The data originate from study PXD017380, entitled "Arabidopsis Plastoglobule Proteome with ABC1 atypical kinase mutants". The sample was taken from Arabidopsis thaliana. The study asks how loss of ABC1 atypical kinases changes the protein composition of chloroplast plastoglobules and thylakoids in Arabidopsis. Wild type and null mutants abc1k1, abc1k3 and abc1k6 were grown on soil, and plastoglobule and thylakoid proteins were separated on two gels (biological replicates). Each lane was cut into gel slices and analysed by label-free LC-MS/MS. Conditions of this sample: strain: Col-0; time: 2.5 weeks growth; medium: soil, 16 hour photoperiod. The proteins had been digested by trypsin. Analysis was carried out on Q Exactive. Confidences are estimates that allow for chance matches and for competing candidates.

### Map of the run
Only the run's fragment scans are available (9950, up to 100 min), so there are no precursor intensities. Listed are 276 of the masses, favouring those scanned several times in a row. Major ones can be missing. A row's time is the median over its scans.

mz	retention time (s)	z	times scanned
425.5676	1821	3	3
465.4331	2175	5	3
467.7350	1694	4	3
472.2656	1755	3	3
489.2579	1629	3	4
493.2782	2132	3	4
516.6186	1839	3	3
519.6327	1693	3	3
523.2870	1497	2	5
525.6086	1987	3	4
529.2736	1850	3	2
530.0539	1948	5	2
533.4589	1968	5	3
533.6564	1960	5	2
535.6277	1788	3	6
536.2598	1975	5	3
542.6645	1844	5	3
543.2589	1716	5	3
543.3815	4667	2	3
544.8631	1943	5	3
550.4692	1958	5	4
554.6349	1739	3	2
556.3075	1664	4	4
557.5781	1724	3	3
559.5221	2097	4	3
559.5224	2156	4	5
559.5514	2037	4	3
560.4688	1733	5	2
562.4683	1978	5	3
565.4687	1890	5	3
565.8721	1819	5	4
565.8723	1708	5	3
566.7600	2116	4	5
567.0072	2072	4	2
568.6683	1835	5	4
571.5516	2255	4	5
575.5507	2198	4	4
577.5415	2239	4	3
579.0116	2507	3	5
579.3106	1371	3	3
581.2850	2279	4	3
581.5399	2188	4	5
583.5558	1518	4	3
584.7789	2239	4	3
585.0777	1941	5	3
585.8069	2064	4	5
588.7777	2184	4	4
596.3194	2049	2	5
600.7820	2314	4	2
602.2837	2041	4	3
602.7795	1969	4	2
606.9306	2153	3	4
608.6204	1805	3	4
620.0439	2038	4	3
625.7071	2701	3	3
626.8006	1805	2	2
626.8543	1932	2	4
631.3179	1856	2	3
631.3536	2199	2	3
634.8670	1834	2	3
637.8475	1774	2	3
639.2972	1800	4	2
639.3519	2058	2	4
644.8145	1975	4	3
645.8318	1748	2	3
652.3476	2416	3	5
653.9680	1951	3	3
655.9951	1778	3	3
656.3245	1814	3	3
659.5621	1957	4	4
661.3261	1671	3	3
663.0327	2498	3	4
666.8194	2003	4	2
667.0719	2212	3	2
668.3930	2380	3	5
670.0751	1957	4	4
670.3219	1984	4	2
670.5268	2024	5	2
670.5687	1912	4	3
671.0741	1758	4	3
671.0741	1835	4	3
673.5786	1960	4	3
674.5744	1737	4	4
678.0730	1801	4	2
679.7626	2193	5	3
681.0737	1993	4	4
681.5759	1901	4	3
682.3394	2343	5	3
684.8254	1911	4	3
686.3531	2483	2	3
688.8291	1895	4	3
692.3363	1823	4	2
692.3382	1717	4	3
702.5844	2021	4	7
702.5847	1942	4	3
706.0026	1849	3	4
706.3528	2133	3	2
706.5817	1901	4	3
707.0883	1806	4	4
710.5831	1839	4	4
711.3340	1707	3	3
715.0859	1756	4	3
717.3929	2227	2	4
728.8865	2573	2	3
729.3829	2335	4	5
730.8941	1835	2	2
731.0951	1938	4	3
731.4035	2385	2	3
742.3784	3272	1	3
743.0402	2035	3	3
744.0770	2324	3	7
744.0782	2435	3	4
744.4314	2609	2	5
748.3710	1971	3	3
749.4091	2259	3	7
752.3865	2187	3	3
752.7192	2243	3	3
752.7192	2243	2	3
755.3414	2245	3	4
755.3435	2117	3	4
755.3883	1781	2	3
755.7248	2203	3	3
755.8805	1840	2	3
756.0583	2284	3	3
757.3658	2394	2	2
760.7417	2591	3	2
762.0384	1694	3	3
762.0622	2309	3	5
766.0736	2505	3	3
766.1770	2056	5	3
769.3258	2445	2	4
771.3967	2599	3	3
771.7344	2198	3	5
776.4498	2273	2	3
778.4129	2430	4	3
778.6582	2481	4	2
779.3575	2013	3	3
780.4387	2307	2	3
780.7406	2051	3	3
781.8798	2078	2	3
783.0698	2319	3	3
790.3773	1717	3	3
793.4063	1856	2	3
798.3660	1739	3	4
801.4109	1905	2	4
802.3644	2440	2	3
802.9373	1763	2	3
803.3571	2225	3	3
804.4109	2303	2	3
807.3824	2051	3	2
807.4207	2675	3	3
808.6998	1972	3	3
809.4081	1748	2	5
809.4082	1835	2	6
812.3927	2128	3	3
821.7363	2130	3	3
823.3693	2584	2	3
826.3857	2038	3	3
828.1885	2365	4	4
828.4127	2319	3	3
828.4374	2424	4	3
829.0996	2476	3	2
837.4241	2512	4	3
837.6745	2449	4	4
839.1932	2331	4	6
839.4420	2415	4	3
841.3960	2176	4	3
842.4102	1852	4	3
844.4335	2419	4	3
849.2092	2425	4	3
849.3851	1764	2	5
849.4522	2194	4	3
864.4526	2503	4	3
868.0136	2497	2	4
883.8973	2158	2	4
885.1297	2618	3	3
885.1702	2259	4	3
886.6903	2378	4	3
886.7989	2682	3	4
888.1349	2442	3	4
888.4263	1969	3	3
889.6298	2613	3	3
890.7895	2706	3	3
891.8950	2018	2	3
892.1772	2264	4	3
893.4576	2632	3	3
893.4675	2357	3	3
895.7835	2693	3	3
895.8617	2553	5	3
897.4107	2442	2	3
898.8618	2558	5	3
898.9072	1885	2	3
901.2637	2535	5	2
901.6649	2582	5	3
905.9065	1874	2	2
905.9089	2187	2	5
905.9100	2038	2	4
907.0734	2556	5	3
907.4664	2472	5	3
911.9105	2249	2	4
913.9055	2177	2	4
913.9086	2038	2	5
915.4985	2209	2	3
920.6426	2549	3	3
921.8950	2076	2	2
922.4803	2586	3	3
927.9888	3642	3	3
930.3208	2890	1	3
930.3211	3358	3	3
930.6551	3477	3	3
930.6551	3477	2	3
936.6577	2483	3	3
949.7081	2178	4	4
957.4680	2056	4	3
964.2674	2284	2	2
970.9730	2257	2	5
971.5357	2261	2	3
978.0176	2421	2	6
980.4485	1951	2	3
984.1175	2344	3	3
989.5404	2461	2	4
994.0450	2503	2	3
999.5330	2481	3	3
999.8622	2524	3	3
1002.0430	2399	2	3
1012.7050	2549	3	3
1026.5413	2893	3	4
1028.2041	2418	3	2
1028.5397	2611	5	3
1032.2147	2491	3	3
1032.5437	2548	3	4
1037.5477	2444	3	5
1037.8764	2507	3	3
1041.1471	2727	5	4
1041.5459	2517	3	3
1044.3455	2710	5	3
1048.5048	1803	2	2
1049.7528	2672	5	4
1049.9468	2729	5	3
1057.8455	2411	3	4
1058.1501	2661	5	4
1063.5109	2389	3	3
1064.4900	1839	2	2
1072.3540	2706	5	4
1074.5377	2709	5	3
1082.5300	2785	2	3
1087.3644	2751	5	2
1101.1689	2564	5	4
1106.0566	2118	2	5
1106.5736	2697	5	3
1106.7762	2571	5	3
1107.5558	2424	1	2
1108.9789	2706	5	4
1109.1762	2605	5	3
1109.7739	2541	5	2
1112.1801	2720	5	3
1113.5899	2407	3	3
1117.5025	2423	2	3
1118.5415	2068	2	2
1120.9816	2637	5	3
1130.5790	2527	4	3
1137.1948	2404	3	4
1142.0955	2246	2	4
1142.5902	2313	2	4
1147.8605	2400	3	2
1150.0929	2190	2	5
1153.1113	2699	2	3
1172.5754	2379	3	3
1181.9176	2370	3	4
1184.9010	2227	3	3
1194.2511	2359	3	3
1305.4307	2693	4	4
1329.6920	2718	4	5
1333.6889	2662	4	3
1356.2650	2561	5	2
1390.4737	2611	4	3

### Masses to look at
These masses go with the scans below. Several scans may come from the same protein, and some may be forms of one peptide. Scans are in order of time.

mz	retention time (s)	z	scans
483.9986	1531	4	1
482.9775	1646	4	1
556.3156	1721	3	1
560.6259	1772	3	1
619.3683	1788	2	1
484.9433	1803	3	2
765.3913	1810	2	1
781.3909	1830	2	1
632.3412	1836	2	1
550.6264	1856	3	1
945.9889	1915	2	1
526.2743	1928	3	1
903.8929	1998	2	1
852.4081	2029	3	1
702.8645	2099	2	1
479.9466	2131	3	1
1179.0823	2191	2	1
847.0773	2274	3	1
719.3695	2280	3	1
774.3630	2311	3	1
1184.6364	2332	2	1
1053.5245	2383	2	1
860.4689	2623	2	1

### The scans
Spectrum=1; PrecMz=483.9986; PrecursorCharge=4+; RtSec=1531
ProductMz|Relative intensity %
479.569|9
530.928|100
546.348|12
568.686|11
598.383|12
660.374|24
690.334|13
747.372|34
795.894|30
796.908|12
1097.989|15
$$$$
Call: VVGSPGGPHYGHQDLISGR
Probability: 90%
Marked peaks:
530.928 y15(3+)
747.372 y14(2+)
795.894 y15(2+)
660.374 y6
690.334 y12(2+)
479.569 y13(3+)

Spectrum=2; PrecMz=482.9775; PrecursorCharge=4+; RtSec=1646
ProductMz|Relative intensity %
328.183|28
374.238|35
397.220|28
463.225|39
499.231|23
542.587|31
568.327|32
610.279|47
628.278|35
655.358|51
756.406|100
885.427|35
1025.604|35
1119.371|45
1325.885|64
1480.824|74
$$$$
Call: DGIETHLM(ox)METSGHGAVK
Probability: 50%
Alternative assignments: DGIETHLMM(ox)ETSGHGAVK (confidence 40%)
These differ only in where the modification sits.
Marked peaks under the best match:
756.406 y8
655.358 y7
374.238 y4
568.327 y6
328.183 y7(2+)

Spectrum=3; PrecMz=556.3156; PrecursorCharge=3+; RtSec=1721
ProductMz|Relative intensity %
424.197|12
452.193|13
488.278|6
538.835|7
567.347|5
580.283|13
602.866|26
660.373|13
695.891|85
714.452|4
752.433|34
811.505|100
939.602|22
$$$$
Call: YLADAGHKPLLLEAR
Probability: 99%
Marked peaks:
811.505 y7
695.891 y13(2+)
752.433 y14(2+)
602.866 y11(2+)
939.602 y8
660.373 y12(2+)
538.835 y9(2+)
488.278 y4
567.347 y10(2+)
714.452 y6

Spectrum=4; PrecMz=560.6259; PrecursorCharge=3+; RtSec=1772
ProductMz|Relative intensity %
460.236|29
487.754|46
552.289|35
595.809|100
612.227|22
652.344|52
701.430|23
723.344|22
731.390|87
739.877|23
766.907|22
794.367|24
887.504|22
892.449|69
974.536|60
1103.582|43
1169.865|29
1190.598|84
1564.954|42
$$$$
Call: FASALSESGEIKVEGR
Probability: 99%
Marked peaks:
595.809 y11(2+)
731.390 y14(2+)
1190.598 y11
974.536 y9
652.344 y12(2+)
1103.582 y10
552.289 y10(2+)
701.430 y6
887.504 y8
766.907 y15(2+)

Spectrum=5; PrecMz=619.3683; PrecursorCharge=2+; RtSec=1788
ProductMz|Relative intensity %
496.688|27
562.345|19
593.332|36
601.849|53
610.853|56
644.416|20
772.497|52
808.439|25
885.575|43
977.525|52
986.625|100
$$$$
Call: NHTITGLAVALK
Probability: 90%
Marked peaks:
986.625 y10
610.853 precursor-NH3(2+)
772.497 y8
885.575 y9
808.439 b8
562.345 y11(2+)

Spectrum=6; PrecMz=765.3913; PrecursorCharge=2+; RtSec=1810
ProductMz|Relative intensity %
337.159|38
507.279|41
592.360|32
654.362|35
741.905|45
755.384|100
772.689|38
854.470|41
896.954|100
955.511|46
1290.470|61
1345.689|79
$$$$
Call: PSTSTTTSIFTSATK
Probability: 90%
Marked peaks:
1345.689 y13
955.511 y9
507.279 y5
854.470 y8

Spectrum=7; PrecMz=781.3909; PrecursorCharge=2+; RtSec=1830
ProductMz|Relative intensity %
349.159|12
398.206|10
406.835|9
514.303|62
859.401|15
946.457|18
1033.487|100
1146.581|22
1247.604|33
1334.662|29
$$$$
Call: NLSTISSTEDPELR
Probability: 99%
Marked peaks:
1033.487 y9
514.303 y4
1247.604 y11
1334.662 y12
1146.581 y10
946.457 y8
859.401 y7
398.206 b4-H2O

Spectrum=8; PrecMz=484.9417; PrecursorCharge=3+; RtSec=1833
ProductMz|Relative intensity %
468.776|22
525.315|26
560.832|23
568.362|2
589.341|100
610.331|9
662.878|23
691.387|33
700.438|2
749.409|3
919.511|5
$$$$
Call: AGFGALGIRPSPPGR
Probability: 99%
Marked peaks:
589.341 y12(2+)
691.387 y14(2+)
525.315 y10(2+)
662.878 y13(2+)
560.832 y11(2+)
468.776 y9(2+)
610.331 y6
919.511 y9-NH3
749.409 y7-NH3

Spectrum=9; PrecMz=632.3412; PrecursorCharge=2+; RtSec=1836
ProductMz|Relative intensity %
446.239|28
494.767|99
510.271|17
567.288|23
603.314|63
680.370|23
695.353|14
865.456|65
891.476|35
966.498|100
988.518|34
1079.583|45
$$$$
Call: SPLTGQIGAYTR
Probability: 99%
Marked peaks:
966.498 y9
865.456 y8
1079.583 y10
988.518 b10
567.288 y5
680.370 y6
510.271 y4

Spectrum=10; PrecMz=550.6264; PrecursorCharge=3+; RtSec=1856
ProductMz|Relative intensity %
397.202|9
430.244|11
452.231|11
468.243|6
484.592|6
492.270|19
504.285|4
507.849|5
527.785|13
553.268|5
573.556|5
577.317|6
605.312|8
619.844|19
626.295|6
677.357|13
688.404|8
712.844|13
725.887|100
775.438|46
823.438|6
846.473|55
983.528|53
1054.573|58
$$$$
Call: AQPDAIAHASAEIISR
Probability: 99%
Marked peaks:
725.887 y14(2+)
1054.573 y10
846.473 y8
983.528 y9
775.438 y7
492.270 y9(2+)
619.844 y12(2+)
527.785 y10(2+)
677.357 y13(2+)
688.404 y6
468.243 int. PDAIA

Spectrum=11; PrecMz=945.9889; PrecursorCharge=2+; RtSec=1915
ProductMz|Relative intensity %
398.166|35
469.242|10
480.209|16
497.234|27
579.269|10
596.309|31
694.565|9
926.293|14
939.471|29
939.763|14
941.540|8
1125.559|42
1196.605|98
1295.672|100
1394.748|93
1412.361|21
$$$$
Call: NPDAVVVASVTSTSTVESK
Probability: 90%
Marked peaks:
1295.672 y13
1196.605 y12
1394.748 y14
1125.559 y11
398.166 b4
596.309 b6
939.471 y9
497.234 b5
480.209 b5-NH3
579.269 b6-NH3
469.242 a5

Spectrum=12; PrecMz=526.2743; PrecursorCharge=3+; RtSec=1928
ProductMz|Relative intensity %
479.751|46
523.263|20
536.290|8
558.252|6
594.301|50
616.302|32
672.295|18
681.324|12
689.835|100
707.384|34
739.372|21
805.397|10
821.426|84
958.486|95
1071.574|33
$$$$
Call: VVFC(cam)IHNIAYQGR
Probability: 99%
Marked peaks:
689.835 y11(2+)
958.486 y8
821.426 y7
594.301 y5
479.751 y8(2+)
707.384 y6
1071.574 y9
616.302 y10(2+)
739.372 y12(2+)
523.263 y4
681.324 y11-NH3(2+)
536.290 y9(2+)
558.252 int. FC(cam)IH

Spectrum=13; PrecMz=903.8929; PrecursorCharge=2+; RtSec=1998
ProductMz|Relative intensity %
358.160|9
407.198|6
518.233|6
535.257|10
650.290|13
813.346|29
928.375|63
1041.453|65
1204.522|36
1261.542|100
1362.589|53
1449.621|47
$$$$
Call: LDESTGYIDYDQMEK
Probability: 99%
Marked peaks:
1261.542 y10
1041.453 y8
928.375 y7
1362.589 y11
1449.621 y12
1204.522 y9
813.346 y6
650.290 y5
535.257 y4
358.160 b3
518.233 y4-NH3
407.198 y3

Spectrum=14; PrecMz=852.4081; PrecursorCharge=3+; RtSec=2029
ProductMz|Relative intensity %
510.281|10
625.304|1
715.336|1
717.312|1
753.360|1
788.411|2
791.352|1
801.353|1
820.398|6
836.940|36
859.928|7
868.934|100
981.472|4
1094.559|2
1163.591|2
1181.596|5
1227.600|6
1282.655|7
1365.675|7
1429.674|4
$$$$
Call: FEDQEGLPPIM(ox)TSLEVQDHPTR
Probability: 90%
Marked peaks:
868.934 y15(2+)
836.940 y15-CH4SO(2+)
510.281 y4
1282.655 y11
859.928 y15-H2O(2+)
1365.675 y12-CH4SO
820.398 y14(2+)
1181.596 y10
1429.674 y12
981.472 y8
788.411 y14-CH4SO(2+)
1163.591 y10-H2O
1094.559 y9
715.336 y12(2+)
753.360 y6
625.304 y5
801.353 b7-H2O

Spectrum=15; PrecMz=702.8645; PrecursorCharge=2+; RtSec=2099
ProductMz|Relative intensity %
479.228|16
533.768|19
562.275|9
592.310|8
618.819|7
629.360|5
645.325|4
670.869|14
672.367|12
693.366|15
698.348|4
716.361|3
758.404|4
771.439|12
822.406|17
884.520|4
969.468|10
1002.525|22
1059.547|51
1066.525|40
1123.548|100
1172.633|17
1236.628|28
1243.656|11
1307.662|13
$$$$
Call: PAIGPFETLAM(ox)NK
Probability: 99%
Marked peaks:
1123.548 y10
1059.547 y10-CH4SO
1066.525 y9
1236.628 y11
1002.525 y9-CH4SO
533.768 y9(2+)
1172.633 y11-CH4SO
822.406 y7
479.228 y4
693.366 y6
670.869 precursor-CH4SO(2+)
1307.662 y12
969.468 y8
562.275 y10(2+)
592.310 y5
618.819 y11(2+)
629.360 y6-CH4SO
758.404 y7-CH4SO
645.325 y12-H2O(2+)

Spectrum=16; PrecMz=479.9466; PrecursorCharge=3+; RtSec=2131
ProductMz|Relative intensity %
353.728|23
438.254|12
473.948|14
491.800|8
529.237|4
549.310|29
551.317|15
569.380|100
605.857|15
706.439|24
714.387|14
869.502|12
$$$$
Call: QVIDLYHPLALR
Probability: 99%
Marked peaks:
569.380 y5
549.310 y9(2+)
706.439 y6
353.728 y6(2+)
551.317 b5-H2O
605.857 y10(2+)
714.387 b6-H2O
473.948 precursor-H2O(3+)
869.502 y7
491.800 y8(2+)

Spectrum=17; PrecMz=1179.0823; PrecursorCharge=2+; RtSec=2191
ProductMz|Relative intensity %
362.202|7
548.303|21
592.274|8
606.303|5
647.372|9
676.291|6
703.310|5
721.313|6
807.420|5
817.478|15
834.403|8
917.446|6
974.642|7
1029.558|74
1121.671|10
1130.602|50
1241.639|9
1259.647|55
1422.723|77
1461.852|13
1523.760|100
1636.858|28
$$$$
Call: LESGGYNLTYETPDGLVSVQSK
Probability: 90%
Marked peaks:
1523.760 y14
1422.723 y13
1029.558 y10
1259.647 y12
1130.602 y11
1636.858 y15
548.303 y5
817.478 y8
1241.639 y12-H2O
647.372 y6
834.403 b8
362.202 y3
917.446 b9-H2O
721.313 b7
703.310 b7-H2O

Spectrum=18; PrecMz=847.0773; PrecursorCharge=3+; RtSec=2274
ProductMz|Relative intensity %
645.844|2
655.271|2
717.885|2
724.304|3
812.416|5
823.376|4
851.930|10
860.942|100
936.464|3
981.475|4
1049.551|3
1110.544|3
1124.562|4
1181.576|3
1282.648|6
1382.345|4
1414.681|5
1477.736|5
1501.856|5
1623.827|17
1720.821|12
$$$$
Compared with scan 14, this peptide measures about 15.99 Da lighter. Shared peaks include scan 14's y8 and y11. Moved by the same mass, divided by the ion's charge: that scan's y14(2+) to 812.416, y15(2+) to 860.942.
Call: FEDQEGLPPIMTSLEVQDHPTR
Probability: 60%
Marked peaks:
860.942 y15(2+)
1623.827 y14
851.930 y15-H2O(2+)
1282.648 y11
812.416 y14(2+)
981.475 y8

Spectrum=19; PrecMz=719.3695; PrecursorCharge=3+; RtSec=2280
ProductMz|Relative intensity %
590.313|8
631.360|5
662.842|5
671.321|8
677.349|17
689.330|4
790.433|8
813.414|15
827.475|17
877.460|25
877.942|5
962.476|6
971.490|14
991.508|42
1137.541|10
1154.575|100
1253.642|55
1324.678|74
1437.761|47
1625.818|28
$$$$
Call: TISTQGMLAVYNSLSEEGKK
Probability: 99%
Marked peaks:
1154.575 y10
1324.678 y12
1253.642 y11
1437.761 y13
991.508 y9
1625.818 y15
877.460 y8
677.349 y6
813.414 y15(2+)
971.490 y18(2+)
1137.541 y10-NH3
790.433 y7
590.313 y5
962.476 y18-H2O(2+)
662.842 y12(2+)

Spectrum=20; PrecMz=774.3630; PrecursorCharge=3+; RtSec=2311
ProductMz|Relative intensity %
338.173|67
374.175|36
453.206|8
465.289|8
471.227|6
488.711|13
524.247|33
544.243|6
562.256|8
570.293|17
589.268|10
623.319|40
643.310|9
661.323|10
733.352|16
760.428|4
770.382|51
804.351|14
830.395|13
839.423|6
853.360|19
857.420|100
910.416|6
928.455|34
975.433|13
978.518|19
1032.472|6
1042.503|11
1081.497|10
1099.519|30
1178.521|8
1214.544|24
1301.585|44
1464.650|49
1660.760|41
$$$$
Call: TSVPFEPVYSDGNASFVADYR
Probability: 99%
Marked peaks:
857.420 y7
770.382 y6
1464.650 b14
1301.585 y12
1660.760 y15
623.319 y5
374.175 int. PFE
928.455 y8
524.247 y4
1099.519 y10
1214.544 y11
570.293 int. PFEPV
733.352 int. PFEPVY
1042.503 y9
1081.497 y10-H2O
661.323 b6
643.310 b6-H2O
562.256 int. PVYSD
453.206 y3
471.227 int. PFEP
839.423 b8-H2O

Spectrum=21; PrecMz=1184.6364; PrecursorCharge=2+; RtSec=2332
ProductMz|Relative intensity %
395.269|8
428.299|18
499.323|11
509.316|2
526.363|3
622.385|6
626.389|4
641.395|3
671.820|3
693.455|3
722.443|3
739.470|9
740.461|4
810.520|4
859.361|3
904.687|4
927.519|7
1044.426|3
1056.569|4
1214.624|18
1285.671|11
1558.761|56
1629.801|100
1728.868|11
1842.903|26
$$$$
Call: VLLSLNVAGSEAGTEGEEIAPLAK
Probability: 90%
Marked peaks:
1629.801 y17
1558.761 y16
1842.903 y19
1214.624 y12
499.323 y5
1285.671 y13
1728.868 y18
739.470 b7
395.269 b4-H2O
927.519 y9
622.385 b6-H2O
1056.569 y10
810.520 b8
722.443 b7-NH3
526.363 b5

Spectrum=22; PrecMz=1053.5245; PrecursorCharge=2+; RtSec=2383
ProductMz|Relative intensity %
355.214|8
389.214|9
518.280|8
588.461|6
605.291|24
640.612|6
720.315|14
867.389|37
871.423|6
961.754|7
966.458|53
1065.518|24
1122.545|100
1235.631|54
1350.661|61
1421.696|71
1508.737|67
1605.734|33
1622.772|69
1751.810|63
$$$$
Call: AAVLENSADLGVVFDTDVDR
Probability: 99%
Marked peaks:
1122.545 y10
1421.696 y13
1622.772 y15
1508.737 y14
1751.810 y16
1350.661 y12
1235.631 y11
966.458 y8
867.389 y7
1605.734 y15-NH3
1065.518 y9
605.291 y5
720.315 y6
389.214 y3
871.423 b9

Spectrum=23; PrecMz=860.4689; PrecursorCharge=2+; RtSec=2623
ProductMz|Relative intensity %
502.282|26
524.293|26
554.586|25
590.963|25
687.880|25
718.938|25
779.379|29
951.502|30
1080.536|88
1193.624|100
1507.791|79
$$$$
Call: IVSNLLENFISVSER
Probability: 90%
Marked peaks:
1193.624 y10
1080.536 y9
1507.791 y13
951.502 y8

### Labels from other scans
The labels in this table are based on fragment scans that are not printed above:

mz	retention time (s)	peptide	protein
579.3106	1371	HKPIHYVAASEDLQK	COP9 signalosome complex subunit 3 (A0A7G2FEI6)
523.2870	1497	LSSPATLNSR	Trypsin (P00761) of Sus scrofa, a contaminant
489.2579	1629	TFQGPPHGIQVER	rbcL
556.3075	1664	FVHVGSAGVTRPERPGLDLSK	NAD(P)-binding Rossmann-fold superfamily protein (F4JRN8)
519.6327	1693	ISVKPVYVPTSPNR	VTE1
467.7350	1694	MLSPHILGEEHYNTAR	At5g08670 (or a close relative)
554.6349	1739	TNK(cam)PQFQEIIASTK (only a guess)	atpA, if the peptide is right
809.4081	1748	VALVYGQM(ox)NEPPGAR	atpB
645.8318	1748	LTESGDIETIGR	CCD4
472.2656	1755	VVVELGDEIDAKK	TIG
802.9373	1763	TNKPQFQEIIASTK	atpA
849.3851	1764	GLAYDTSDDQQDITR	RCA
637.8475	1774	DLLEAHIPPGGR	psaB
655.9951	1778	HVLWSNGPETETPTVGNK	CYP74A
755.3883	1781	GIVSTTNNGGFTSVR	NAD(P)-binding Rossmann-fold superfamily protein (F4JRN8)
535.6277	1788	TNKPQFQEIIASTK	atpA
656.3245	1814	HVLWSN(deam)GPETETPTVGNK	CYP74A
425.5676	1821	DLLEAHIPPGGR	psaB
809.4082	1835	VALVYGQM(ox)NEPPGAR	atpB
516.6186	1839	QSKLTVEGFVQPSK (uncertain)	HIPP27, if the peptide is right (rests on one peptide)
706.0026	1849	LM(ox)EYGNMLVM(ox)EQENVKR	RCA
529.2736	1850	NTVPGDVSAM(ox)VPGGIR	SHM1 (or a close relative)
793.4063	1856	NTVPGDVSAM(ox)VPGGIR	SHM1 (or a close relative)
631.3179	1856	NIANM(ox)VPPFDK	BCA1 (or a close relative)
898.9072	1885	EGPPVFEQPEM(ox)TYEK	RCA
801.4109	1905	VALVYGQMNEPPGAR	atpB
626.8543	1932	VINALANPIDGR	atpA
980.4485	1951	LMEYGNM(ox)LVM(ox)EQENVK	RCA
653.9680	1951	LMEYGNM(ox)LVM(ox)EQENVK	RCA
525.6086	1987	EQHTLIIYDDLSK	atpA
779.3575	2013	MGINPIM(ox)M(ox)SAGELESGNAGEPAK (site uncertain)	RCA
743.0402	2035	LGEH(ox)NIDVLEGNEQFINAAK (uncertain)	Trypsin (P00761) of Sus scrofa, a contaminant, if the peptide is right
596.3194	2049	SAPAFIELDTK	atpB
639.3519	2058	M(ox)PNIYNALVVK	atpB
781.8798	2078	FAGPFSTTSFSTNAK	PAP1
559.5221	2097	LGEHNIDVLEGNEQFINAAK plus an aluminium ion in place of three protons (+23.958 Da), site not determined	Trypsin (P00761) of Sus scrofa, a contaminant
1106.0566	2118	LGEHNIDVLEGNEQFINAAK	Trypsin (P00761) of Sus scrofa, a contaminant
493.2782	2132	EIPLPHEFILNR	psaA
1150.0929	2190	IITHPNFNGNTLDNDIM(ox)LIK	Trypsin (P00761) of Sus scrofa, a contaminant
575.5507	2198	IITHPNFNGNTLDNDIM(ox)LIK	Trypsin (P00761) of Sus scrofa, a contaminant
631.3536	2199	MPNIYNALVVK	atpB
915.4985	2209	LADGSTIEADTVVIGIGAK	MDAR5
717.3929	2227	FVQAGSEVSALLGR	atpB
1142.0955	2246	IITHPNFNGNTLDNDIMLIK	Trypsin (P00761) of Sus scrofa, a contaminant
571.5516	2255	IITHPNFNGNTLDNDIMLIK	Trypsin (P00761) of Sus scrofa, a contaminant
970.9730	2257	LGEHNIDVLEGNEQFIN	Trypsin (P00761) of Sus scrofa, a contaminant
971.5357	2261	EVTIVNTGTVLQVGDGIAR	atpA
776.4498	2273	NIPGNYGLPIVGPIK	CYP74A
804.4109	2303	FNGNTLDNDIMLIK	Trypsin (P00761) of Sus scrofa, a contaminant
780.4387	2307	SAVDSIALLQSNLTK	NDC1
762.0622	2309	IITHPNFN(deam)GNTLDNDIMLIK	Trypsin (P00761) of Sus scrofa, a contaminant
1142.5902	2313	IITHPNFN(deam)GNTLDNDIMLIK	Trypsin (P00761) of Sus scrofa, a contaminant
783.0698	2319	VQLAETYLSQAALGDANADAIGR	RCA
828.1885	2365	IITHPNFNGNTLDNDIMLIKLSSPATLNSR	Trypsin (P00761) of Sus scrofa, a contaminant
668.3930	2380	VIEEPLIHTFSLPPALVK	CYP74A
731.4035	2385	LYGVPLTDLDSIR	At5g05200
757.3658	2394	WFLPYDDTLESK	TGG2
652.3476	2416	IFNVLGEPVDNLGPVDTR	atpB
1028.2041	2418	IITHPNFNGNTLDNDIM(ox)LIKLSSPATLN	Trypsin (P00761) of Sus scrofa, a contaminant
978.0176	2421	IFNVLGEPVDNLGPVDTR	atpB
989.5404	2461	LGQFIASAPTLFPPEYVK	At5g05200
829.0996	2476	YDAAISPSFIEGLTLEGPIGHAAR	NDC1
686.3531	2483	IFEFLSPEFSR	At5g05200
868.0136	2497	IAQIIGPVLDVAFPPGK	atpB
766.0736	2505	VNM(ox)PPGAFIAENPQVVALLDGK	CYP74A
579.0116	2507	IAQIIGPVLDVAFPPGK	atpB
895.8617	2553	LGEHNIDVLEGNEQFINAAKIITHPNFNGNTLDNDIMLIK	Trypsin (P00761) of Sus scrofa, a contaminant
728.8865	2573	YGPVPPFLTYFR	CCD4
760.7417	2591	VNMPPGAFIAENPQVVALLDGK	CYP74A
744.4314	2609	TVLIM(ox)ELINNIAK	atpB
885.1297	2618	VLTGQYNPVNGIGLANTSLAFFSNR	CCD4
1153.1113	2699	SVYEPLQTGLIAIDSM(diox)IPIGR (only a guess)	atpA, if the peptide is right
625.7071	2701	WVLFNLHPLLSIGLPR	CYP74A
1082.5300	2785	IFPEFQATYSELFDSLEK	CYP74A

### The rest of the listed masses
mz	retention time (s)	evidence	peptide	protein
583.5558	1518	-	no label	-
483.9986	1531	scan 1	VVGSPGGPHYGHQDLISGR	Alpha/beta hydrolase family protein (A0A1P8AWG3)
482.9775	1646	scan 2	DGIETHLM(ox)METSGHGAVK (site uncertain)	phosphoglucomutase (alpha-D-glucose-1,6-bisphosphate-dependent) (A0A7G2E3S3)
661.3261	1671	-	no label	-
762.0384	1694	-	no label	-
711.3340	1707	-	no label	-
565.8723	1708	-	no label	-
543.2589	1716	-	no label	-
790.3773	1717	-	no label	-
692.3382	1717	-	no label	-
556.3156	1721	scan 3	YLADAGHKPLLLEAR	PDS
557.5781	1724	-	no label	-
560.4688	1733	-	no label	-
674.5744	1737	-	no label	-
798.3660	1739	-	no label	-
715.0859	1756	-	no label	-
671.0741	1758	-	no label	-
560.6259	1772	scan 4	FASALSESGEIKVEGR	PGDH3
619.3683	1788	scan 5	NHTITGLAVALK	SHM1 (or a close relative)
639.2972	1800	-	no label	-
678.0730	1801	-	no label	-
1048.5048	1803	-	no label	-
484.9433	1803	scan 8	AGFGALGIRPSPPGR	PPOX1
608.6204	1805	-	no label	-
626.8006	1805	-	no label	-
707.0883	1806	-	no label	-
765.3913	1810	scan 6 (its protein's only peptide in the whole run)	PSTSTTTSIFTSATK	GST C-terminal domain-containing protein (Q8LG40) (rests on one peptide)
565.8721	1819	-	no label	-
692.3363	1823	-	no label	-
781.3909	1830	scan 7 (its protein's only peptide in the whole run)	NLSTISSTEDPELR	DHFS (rests on one peptide)
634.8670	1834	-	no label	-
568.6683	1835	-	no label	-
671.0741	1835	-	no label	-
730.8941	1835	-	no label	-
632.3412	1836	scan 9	SPLTGQIGAYTR	F9F8.12
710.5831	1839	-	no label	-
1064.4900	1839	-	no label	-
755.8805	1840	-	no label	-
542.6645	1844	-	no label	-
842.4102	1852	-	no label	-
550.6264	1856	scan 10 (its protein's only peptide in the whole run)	AQPDAIAHASAEIISR	At3g49140 (rests on one peptide)
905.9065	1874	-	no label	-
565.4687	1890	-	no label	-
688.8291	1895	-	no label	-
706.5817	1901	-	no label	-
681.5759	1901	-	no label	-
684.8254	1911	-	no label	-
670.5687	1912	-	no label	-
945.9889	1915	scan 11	NPDAVVVASVTSTSTVESK	At4g13200
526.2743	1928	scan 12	VVFC(cam)IHNIAYQGR	GBSS1
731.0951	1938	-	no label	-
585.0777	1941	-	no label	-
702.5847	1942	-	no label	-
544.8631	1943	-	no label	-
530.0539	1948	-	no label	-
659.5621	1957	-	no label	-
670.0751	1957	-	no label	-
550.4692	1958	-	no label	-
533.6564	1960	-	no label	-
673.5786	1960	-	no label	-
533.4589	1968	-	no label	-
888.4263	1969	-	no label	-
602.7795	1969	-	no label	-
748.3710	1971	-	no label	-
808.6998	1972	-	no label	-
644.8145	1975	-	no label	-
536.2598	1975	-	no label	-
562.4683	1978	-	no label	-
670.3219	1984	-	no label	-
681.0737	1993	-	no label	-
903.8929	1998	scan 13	LDESTGYIDYDQMEK	SHM1
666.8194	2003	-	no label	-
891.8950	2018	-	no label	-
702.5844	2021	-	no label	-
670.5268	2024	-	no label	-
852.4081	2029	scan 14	FEDQEGLPPIM(ox)TSLEVQDHPTR	At5g08670 (or a close relative)
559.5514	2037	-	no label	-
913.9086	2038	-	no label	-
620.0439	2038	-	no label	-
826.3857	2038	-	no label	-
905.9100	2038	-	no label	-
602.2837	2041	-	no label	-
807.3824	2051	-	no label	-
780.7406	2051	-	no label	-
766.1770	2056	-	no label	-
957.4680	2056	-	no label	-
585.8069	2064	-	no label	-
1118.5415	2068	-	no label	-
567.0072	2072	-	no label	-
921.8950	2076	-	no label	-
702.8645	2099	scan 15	PAIGPFETLAM(ox)NK	MDAR5
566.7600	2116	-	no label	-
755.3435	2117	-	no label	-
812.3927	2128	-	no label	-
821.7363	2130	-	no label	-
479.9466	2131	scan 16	QVIDLYHPLALR	SYCO
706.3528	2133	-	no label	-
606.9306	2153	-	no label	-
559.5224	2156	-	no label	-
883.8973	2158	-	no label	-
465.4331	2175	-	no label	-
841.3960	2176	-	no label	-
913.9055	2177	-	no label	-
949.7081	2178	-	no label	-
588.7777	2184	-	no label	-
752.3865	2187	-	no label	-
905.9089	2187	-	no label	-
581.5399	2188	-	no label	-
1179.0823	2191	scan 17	LESGGYNLTYETPDGLVSVQSK	PPOX1
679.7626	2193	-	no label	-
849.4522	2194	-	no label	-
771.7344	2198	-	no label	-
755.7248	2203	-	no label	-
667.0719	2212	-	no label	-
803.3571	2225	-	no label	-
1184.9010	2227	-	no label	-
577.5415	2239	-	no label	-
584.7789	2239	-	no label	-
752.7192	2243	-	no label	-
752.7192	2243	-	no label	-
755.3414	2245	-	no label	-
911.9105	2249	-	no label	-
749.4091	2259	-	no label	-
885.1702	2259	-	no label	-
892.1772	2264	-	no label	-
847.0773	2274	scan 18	FEDQEGLPPIMTSLEVQDHPTR (uncertain)	At5g08670 (or a close relative), if the peptide is right
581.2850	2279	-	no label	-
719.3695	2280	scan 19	TISTQGMLAVYNSLSEEGKK	At3g58610
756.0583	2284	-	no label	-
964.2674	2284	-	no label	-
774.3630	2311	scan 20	TSVPFEPVYSDGNASFVADYR	IIL1
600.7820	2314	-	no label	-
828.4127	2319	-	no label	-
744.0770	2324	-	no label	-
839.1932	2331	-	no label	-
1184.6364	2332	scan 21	VLLSLNVAGSEAGTEGEEIAPLAK	GBSS1
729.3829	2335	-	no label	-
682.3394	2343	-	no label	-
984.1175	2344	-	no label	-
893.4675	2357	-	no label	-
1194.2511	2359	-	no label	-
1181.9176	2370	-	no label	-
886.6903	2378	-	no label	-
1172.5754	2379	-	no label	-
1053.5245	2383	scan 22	AAVLENSADLGVVFDTDVDR	phosphoglucomutase (alpha-D-glucose-1,6-bisphosphate-dependent) (A0A7G2E3S3)
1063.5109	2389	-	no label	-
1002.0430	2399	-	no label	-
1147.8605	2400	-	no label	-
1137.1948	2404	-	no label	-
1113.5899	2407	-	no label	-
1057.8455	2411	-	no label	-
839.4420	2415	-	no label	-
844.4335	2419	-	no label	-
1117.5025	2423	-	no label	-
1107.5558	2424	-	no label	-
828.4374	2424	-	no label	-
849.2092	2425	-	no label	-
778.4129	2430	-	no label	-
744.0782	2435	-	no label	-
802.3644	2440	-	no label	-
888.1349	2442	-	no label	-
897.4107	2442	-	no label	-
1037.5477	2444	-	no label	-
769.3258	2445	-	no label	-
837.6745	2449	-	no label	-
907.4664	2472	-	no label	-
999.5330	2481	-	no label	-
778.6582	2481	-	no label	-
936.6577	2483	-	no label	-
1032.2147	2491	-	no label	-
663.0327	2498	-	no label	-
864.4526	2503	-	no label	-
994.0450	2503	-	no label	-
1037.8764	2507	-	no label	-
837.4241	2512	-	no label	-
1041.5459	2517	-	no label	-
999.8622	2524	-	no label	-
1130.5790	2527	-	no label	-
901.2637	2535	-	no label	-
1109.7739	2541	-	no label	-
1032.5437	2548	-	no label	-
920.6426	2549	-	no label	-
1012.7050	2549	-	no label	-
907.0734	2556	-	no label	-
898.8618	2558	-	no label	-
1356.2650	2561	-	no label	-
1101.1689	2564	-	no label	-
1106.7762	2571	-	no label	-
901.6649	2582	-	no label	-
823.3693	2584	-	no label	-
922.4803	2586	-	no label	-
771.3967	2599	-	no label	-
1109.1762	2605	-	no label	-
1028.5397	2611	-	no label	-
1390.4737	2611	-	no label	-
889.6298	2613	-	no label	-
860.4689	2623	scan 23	IVSNLLENFISVSER	Alpha/beta hydrolase family protein (A0A1P8AWG3)
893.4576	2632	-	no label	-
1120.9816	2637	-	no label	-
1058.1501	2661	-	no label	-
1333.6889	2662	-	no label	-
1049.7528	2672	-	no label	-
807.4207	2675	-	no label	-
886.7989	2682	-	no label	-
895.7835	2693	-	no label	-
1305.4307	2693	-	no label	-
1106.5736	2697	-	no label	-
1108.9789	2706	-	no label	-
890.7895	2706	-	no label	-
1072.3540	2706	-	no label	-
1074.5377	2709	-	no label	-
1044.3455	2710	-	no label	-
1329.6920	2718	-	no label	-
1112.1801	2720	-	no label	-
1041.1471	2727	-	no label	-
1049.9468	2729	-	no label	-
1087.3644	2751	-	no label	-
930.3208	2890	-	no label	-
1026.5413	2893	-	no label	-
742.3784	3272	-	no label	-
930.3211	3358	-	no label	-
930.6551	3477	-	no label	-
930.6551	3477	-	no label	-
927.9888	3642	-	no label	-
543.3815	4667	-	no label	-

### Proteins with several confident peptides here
- Scans 1 and 23: 2 peptides of Alpha/beta hydrolase family protein (At1g73750, A0A1P8AWG3). These scans cover residues 152-166 and 414-432 of its 468 residues.
- Scans 2 and 22: 2 peptides of phosphoglucomutase (alpha-D-glucose-1,6-bisphosphate-dependent) (AT9943_LOCUS5174, A0A7G2E3S3). These scans cover residues 489-508 and 582-599 of its 783 residues.
- Scans 5 and 13: 2 peptides of Serine hydroxymethyltransferase 1, mitochondrial (SHM1, Q9SZJ5). These scans cover residues 203-217 and 334-345 of its 517 residues. 1 of the peptides could also come from a close relative.
- Scans 8 and 17: 2 peptides of Protoporphyrinogen oxidase 1, chloroplastic (PPOX1, P55826). These scans cover residues 176-190 and 310-331 of its 537 residues.
- Scans 12 and 21: 2 peptides of Granule-bound starch synthase 1, chloroplastic/amyloplastic (GBSS1, Q9MAQ0). These scans cover residues 260-272 and 581-604 of its 610 residues.